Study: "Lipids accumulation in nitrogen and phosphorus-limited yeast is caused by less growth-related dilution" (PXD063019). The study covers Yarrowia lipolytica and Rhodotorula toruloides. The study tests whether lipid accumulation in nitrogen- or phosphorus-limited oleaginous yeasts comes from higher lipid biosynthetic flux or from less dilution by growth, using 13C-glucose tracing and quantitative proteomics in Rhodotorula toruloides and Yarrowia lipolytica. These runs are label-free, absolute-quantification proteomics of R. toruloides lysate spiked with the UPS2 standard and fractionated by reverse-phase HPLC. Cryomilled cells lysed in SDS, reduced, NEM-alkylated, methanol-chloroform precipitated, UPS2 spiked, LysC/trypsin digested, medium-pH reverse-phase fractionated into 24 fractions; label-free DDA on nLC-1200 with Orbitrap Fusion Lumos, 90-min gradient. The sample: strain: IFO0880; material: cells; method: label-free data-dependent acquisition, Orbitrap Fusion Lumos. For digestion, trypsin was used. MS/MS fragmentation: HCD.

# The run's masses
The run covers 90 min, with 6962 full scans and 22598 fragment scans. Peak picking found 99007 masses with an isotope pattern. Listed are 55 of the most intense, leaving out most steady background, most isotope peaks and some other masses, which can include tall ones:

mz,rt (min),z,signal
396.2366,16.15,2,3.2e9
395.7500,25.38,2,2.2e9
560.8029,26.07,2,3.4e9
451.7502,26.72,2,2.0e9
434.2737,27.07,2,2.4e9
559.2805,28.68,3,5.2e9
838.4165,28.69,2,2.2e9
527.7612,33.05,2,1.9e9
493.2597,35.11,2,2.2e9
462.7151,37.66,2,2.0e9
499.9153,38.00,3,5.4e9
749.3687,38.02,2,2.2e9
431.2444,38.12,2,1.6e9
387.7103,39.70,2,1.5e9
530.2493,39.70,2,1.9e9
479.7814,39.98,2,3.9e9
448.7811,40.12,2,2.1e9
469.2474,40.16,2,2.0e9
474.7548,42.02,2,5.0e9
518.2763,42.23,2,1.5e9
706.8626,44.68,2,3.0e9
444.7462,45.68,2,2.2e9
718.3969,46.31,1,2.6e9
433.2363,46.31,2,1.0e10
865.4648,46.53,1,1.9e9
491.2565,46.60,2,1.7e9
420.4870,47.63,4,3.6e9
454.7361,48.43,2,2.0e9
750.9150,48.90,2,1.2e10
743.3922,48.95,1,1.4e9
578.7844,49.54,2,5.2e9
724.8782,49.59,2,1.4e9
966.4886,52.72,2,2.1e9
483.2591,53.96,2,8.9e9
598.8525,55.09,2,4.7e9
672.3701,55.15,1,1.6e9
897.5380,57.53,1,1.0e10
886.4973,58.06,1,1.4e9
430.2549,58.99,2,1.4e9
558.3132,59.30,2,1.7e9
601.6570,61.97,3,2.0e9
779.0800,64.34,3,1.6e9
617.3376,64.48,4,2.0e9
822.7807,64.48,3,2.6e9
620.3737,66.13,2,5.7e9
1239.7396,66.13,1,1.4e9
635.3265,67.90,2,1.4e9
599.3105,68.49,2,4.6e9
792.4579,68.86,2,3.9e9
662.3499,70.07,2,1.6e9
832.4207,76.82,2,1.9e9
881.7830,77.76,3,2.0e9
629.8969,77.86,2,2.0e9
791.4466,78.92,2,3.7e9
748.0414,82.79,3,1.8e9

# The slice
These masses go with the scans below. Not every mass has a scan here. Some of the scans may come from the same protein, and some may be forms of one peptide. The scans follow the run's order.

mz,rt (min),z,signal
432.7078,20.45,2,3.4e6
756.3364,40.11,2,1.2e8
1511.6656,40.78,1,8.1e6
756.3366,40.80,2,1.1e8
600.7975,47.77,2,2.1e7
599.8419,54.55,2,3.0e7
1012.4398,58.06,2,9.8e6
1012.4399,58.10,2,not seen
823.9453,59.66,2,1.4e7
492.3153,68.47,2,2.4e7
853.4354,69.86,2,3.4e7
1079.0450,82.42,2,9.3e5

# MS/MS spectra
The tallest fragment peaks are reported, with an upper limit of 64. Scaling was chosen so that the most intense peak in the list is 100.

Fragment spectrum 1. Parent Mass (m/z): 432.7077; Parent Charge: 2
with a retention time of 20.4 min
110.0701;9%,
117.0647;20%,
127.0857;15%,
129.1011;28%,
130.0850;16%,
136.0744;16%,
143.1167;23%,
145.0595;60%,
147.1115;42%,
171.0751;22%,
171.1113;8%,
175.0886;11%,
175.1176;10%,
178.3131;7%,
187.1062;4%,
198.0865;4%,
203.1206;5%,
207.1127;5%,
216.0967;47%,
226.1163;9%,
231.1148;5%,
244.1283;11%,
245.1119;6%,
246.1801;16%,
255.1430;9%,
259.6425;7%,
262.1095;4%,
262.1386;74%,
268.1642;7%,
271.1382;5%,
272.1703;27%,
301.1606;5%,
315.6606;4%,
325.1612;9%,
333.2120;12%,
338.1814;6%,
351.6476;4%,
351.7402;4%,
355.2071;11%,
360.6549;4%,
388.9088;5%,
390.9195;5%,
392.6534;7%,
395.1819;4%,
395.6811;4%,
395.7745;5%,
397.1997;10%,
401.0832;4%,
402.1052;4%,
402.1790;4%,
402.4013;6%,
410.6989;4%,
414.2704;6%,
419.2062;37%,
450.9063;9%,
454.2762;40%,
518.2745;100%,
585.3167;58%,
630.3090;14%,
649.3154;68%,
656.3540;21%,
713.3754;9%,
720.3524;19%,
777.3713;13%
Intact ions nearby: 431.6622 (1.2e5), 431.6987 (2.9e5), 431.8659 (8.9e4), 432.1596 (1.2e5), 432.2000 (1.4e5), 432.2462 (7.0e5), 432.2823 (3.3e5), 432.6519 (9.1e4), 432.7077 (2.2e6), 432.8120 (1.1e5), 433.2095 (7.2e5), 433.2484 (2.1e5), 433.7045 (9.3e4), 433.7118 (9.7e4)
Interpreted peaks:
175.1176  y1 +R
272.1703  y2 +P
419.2062  y3 +M(ox)
518.2745  y4 +V
259.6425  y4^2+
649.3154  y5 +M
325.1612  y5^2+
720.3524  y6 +A
777.3713  y7 +G
145.0595  b2 +SG
216.0967  b3 +A
255.1430  y2-NH3
355.2071  y3-CH4SO
402.1790  y3-NH3
454.2762  y4-CH4SO
585.3167  y5-CH4SO
656.3540  y6-CH4SO
713.3754  y7-CH4SO
198.0865  b3-H2O
117.0647  a2
203.1206  int(MV-CO)
231.1148  int(MV)
Leading candidate: SGAMVM(ox)PR
Confidence: confident
Not ruled out: none in contention

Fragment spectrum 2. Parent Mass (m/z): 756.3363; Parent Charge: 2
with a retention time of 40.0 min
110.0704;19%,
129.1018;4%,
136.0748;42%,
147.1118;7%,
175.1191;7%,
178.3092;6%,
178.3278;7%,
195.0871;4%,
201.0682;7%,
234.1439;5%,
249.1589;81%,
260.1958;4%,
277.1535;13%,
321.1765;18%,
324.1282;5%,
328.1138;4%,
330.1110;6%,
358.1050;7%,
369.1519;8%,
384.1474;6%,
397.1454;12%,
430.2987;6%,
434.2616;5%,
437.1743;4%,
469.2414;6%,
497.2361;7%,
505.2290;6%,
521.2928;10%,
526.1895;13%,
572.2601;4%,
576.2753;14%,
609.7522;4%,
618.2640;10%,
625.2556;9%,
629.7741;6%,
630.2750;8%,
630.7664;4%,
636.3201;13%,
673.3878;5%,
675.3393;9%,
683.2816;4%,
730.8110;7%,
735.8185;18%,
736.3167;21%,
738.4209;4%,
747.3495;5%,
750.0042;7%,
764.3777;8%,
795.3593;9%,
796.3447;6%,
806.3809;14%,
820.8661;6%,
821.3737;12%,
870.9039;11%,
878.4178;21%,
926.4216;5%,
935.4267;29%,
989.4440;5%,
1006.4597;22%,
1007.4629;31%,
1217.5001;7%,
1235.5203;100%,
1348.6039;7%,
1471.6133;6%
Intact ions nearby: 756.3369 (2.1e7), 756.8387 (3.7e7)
Interpreted peaks:
147.1118  y1 +K
234.1439  y2 +S
321.1765  y3 +S
434.2616  y4 +I
521.2928  y5 +S
636.3201  y6 +D
764.3777  y7 +Q
878.4178  y8 +N
1007.4629  y9 +E
1235.5203  y10 +C(nem)
618.2640  y10^2+
1348.6039  y11 +I
277.1535  b2 +YI
129.1018  y1-H2O
747.3495  y7-NH3
989.4440  y9-H2O
1217.5001  y10-H2O
609.7522  y10-NH3^2+
249.1589  a2
330.1110  int(C(nem)E-CO)
358.1050  int(C(nem)E)
136.0748  Imm-Y
Leading candidate: YIC(nem)ENQDSISSK
Confidence: confident
Not ruled out: none in contention

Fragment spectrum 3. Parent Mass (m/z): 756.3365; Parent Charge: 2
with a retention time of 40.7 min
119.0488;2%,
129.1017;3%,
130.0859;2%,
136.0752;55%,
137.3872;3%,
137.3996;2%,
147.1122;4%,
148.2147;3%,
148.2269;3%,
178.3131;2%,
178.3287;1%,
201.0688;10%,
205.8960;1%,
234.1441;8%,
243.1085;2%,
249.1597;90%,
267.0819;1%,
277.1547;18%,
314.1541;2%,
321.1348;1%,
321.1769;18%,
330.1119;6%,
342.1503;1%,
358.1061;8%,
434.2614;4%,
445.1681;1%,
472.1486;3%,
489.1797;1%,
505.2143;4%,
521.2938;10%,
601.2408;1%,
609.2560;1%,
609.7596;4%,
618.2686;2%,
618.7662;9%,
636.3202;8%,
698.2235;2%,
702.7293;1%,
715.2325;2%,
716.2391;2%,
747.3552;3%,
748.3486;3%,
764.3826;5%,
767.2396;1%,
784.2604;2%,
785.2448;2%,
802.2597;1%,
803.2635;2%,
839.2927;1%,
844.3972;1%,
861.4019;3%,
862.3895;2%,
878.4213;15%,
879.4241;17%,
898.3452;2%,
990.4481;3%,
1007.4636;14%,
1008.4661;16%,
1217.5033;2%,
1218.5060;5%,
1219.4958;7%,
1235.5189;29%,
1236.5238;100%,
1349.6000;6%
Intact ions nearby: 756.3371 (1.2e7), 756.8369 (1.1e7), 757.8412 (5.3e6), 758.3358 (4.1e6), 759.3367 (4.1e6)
Same precursor as scan 2. Recurring here: scan 2's y4, y5, y6, y7, y8, y9, y10 and y10^2+.
Interpreted peaks:
147.1122  y1 +K
234.1441  y2 +S
321.1769  y3 +S
434.2614  y4 +I
521.2938  y5 +S
636.3202  y6 +D
764.3826  y7 +Q
878.4213  y8 +N
1007.4636  y9 +E
1235.5189  y10 +C(nem)
618.2686  y10^2+
277.1547  b2 +YI
505.2143  b3 +C(nem)
129.1017  y1-H2O
130.0859  y1-NH3
747.3552  y7-NH3
861.4019  y8-NH3
990.4481  y9-NH3
1217.5033  y10-H2O
1218.5060  y10-NH3
609.2560  y10-H2O^2+
249.1597  a2
243.1085  int(NQ)
314.1541  int(IC(nem)-CO)
330.1119  int(C(nem)E-CO)
342.1503  int(IC(nem))
358.1061  int(C(nem)E)
445.1681  int(NQDS)
472.1486  int(C(nem)EN)
136.0752  Imm-Y
1008.4661  y9 13C
Leading candidate: YIC(nem)ENQDSISSK
Confidence: confident
Not ruled out: none in contention

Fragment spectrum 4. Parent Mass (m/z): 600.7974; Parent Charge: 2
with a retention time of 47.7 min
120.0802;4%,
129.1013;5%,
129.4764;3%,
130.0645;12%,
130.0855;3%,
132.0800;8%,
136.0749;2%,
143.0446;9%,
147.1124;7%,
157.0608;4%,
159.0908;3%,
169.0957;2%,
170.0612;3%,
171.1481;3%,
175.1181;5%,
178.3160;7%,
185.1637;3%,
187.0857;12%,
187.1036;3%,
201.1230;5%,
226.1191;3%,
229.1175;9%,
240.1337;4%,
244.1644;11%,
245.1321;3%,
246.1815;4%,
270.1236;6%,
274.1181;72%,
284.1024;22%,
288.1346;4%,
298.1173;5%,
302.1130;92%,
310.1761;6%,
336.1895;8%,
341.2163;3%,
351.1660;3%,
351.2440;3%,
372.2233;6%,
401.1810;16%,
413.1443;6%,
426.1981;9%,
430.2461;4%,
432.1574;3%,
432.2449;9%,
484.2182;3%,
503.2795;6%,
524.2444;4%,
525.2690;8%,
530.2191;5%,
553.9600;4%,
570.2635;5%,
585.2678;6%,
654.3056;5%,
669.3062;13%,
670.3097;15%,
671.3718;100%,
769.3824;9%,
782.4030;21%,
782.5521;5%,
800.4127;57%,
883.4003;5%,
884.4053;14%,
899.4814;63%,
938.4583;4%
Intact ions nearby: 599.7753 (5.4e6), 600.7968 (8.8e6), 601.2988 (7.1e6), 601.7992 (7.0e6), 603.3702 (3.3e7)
Interpreted peaks:
147.1124  y1 +K
246.1815  y2 +V
432.2449  y4 +GE
503.2795  y5 +A
671.3718  y7 +PA
336.1895  y7^2+
800.4127  y8 +E
899.4814  y9 +V
302.1130  b2 +DW
401.1810  b3 +V
530.2191  b4 +E
129.1013  y1-H2O
130.0855  y1-NH3
782.4030  y8-H2O
284.1024  b2-H2O
274.1181  a2
169.0957  int(PA)
201.1230  int(VE-CO)
229.1175  int(VE)
240.1337  int(PAA)
426.1981  int(PAAGE)
525.2690  int(PAAGEV)
159.0908  Imm-W
Leading candidate: DWVEPAAGEVK
Confidence: confident
Not ruled out: none in contention

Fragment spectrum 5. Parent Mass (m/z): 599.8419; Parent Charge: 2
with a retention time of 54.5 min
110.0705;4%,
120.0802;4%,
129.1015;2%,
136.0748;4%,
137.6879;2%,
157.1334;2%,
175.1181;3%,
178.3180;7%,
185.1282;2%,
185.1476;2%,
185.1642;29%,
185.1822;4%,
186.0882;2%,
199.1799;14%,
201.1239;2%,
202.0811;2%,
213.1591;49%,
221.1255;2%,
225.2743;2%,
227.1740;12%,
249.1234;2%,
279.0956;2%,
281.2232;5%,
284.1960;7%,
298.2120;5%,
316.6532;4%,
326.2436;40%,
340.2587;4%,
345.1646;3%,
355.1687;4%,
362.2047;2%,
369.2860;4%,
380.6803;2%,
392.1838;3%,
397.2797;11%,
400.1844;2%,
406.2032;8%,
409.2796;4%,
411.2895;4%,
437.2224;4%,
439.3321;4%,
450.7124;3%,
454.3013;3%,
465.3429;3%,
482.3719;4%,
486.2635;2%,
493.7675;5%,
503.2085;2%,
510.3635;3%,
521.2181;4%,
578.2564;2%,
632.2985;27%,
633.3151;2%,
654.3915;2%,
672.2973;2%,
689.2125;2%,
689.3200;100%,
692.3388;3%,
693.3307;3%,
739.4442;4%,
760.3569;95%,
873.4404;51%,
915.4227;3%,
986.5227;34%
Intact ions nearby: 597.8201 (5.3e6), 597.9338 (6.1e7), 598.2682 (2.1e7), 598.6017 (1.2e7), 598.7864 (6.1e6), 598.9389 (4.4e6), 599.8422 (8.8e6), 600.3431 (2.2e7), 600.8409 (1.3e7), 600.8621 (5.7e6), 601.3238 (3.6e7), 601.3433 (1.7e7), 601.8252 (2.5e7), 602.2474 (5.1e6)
Interpreted peaks:
175.1181  y1 +R
406.2032  y4 +GSS
632.2985  y6 +PE
316.6532  y6^2+
689.3200  y7 +G
345.1646  y7^2+
760.3569  y8 +A
380.6803  y8^2+
873.4404  y9 +L
437.2224  y9^2+
986.5227  y10 +L
493.7675  y10^2+
213.1591  b2 +VL
326.2436  b3 +L
510.3635  b5 +LA
672.2973  y7-NH3
185.1642  a2
482.3719  a5
157.1334  int(LA-CO)
185.1282  int(LA)
199.1799  int(LL-CO)
227.1740  int(LL)
298.2120  int(LLA)
340.2587  int(LLL)
Leading candidate: VLLLAGPEGSSR
Confidence: confident
Not ruled out: none in contention

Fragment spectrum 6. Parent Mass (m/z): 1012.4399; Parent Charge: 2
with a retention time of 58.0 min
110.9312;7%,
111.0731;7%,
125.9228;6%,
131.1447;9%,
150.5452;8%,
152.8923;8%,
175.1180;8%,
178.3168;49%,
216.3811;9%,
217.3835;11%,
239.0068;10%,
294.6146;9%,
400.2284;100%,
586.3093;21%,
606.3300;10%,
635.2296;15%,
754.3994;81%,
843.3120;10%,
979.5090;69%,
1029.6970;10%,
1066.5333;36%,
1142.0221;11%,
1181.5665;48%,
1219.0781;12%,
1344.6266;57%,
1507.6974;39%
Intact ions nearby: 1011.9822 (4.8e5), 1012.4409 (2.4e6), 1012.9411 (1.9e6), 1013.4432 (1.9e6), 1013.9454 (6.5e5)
Interpreted peaks:
175.1180  y1 +R
400.2284  y4 +PGA
586.3093  y5 +W
754.3994  y7 +PA
979.5090  y9 +PQ
1066.5333  y10 +S
1181.5665  y11 +D
1344.6266  y12 +Y
1507.6974  y13 +Y
843.3120  b7
Leading candidate: N(deam)GTNEYYDSPQPAWPGAR
Confidence: leaning
Not ruled out: NGTN(deam)EYYDSPQPAWPGAR - doubtful

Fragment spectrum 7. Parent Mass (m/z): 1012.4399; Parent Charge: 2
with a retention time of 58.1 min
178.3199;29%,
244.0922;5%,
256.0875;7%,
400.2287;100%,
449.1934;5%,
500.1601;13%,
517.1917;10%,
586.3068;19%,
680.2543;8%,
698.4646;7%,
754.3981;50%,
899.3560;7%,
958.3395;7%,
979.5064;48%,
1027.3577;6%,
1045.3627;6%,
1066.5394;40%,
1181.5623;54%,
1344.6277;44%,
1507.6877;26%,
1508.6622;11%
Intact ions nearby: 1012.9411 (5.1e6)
Interpreted peaks:
400.2287  y4
586.3068  y5 +W
754.3981  y7 +PA
979.5064  y9 +PQ
1066.5394  y10 +S
1181.5623  y11 +D
1344.6277  y12 +Y
1507.6877  y13 +Y
517.1917  b5
680.2543  b6 +Y
958.3395  b8 +YD
1045.3627  b9 +S
500.1601  b5-NH3
1027.3577  b9-H2O
244.0922  int(NE)
Leading candidate: N(deam)GTNEYYDSPQPAWPGAR
Confidence: leaning
Not ruled out: NGTN(deam)EYYDSPQPAWPGAR - doubtful

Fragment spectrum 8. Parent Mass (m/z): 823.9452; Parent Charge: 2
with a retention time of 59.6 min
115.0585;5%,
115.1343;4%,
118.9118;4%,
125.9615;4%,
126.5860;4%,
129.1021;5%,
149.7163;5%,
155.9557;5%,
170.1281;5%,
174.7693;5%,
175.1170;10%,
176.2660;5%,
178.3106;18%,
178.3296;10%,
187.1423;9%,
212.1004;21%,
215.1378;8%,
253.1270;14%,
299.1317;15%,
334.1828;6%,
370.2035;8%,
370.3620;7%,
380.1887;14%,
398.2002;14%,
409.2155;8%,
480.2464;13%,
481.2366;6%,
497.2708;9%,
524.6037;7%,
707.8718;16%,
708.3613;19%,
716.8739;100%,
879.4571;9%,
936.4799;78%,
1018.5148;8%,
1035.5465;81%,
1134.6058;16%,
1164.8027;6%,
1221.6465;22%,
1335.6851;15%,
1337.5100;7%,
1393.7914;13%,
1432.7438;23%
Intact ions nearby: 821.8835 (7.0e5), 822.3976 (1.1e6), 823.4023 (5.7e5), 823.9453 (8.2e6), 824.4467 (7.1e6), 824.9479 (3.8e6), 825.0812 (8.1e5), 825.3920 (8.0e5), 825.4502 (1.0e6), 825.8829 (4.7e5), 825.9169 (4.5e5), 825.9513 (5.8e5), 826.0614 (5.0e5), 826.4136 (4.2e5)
Interpreted peaks:
175.1170  y1 +R
409.2155  y3 +YA
480.2464  y4 +A
879.4571  y8
936.4799  y9 +G
1035.5465  y10 +V
1134.6058  y11 +V
1221.6465  y12 +S
1335.6851  y13 +N
1432.7438  y14 +P
716.8739  y14^2+
215.1378  b2 +IT
1018.5148  y10-NH3
707.8718  y14-H2O^2+
708.3613  y14-NH3^2+
187.1423  a2
212.1004  int(PN)
299.1317  int(PNS)
370.2035  int(VVGN)
398.2002  int(PNSV)
Leading candidate: ITPNSVVGNTALAYAR
Confidence: confident
Not ruled out: none in contention

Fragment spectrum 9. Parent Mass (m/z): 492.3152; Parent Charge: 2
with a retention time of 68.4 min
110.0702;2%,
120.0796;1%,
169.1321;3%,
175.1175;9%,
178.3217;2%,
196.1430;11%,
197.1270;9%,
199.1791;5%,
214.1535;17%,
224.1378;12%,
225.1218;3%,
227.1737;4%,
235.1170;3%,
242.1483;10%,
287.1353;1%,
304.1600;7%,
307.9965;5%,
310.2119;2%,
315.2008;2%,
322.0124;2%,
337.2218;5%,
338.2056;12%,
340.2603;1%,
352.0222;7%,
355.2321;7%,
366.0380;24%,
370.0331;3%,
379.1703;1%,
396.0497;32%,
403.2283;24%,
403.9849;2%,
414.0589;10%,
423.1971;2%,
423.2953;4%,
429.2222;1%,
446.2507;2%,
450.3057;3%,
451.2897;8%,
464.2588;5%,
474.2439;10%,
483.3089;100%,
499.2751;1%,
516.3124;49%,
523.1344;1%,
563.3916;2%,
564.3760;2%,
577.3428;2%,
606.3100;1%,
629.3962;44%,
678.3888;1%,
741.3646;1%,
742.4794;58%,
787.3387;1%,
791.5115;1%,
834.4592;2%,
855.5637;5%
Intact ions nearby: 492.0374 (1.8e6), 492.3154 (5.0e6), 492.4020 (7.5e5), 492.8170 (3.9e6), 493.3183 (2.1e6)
Interpreted peaks:
175.1175  y1 +R
304.1600  y2 +E
403.2283  y3 +V
516.3124  y4 +L
629.3962  y5 +L
315.2008  y5^2+
742.4794  y6 +L
855.5637  y7 +L
242.1483  b2 +QL
355.2321  b3 +L
287.1353  y2-NH3
224.1378  b2-H2O
225.1218  b2-NH3
337.2218  b3-H2O
338.2056  b3-NH3
450.3057  b4-H2O
451.2897  b4-NH3
563.3916  b5-H2O
564.3760  b5-NH3
214.1535  a2
483.3089  precursor-H2O^2+
199.1791  int(LL-CO)
227.1737  int(LL)
340.2603  int(LLL)
Leading candidate: QLLLLVER
Confidence: confident
Not ruled out: none in contention

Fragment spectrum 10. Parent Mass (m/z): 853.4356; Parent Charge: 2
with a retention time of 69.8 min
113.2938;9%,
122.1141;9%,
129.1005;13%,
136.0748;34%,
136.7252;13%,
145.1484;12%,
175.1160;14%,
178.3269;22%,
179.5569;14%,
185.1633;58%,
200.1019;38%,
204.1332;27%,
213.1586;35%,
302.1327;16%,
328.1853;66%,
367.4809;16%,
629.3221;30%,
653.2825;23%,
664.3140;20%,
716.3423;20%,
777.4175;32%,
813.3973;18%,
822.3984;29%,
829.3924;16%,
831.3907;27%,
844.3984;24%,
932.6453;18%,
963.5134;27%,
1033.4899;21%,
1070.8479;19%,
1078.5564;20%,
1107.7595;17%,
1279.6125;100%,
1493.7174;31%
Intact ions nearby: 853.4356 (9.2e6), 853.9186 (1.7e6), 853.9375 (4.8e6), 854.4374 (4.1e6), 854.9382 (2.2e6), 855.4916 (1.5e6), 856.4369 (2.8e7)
Interpreted peaks:
204.1332  y2 +GK
777.4175  y7
963.5134  y9 +SV
1279.6125  y12 +SND
1493.7174  y14 +DV
213.1586  b2 +LV
328.1853  b3 +D
129.1005  y1-H2O
185.1633  a2
302.1327  int(DVS)
Leading candidate: LVDVSNDSVIVEMTGK
Confidence: fairly confident
Not ruled out: none in contention

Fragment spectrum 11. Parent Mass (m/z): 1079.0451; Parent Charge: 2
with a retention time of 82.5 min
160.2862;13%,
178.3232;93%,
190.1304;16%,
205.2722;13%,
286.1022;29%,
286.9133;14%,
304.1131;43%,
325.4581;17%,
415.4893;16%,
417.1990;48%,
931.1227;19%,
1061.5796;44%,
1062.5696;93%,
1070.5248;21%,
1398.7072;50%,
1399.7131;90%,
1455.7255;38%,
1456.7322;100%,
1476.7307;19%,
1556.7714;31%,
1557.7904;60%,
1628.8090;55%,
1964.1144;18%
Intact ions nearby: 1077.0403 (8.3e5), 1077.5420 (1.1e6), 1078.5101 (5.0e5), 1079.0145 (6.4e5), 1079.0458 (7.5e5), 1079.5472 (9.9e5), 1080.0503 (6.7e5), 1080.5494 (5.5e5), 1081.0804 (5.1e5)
Interpreted peaks:
1398.7072  y12
1455.7255  y13 +G
1556.7714  y14 +T
304.1131  b3 +SSE
417.1990  b4 +I
286.1022  b3-H2O
1070.5248  precursor-NH3^2+
Leading candidate: SSEIIATGPGSDLC(nem)IVNVTR
Confidence: fairly confident
Not ruled out: none in contention

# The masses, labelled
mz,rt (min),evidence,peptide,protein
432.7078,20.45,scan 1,SGAMVM(ox)PR,Small subunit of acetolactate synthase-domain containing protein (A0A0K3CMP7)
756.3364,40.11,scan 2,YIC(nem)ENQDSISSK,"ALB of Homo sapiens, a contaminant"
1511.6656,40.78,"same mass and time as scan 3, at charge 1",YIC(nem)ENQDSISSK,"ALB of Homo sapiens, a contaminant"
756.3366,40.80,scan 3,YIC(nem)ENQDSISSK,"ALB of Homo sapiens, a contaminant"
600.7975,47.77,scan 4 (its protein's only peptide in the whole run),DWVEPAAGEVK,FGENESH: predicted gene_5.607 protein (A0A0K3CJ32) (rests on one peptide)
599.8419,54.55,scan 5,VLLLAGPEGSSR,BY PROTMAP: gi|647394883|emb|CDR36117.1| RHTO0S01e14576g1_1 [Rhodosporidium toruloides] (A0A0K3C7C5)
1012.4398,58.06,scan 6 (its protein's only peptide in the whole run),N(deam)GTNEYYDSPQPAWPGAR (uncertain),FGENESH: predicted gene_5.607 protein (A0A0K3CJ32) (rests on one peptide)
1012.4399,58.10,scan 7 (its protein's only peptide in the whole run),N(deam)GTNEYYDSPQPAWPGAR (site uncertain),FGENESH: predicted gene_5.607 protein (A0A0K3CJ32) (rests on one peptide)
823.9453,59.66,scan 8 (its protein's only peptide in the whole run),ITPNSVVGNTALAYAR,50S ribosomal protein L13 (A0A0K3CR35) (rests on one peptide)
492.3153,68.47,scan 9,QLLLLVER,BY PROTMAP: gi|647394883|emb|CDR36117.1| RHTO0S01e14576g1_1 [Rhodosporidium toruloides] (A0A0K3C7C5)
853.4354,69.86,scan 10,LVDVSNDSVIVEMTGK,Small subunit of acetolactate synthase-domain containing protein (A0A0K3CMP7)
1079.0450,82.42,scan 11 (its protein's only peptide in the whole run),SSEIIATGPGSDLC(nem)IVNVTR,PAN2-PAN3 deadenylation complex catalytic subunit PAN2 (A0A0K3CB17) (rests on one peptide)

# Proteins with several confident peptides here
- Scans 1 and 10: 2 peptides of Small subunit of acetolactate synthase-domain containing protein (FGENESH: predicted gene_11.97, A0A0K3CMP7). These scans cover residues 282-297 and 319-326 of its 357 residues.
- Scans 4, 6 and 7: 2 peptides of FGENESH: predicted gene_5.607 protein (FGENESH: predicted gene_5.607, A0A0K3CJ32). These scans cover residues 388-405 and 511-521 of its 665 residues.
- Scans 5 and 9: 2 peptides of BY PROTMAP: gi|647394883|emb|CDR36117.1| RHTO0S01e14576g1_1 [Rhodosporidium toruloides] (FGENESH: predicted gene_1.206, A0A0K3C7C5). These scans cover residues 1230-1241 and 1253-1260 of its 1540 residues.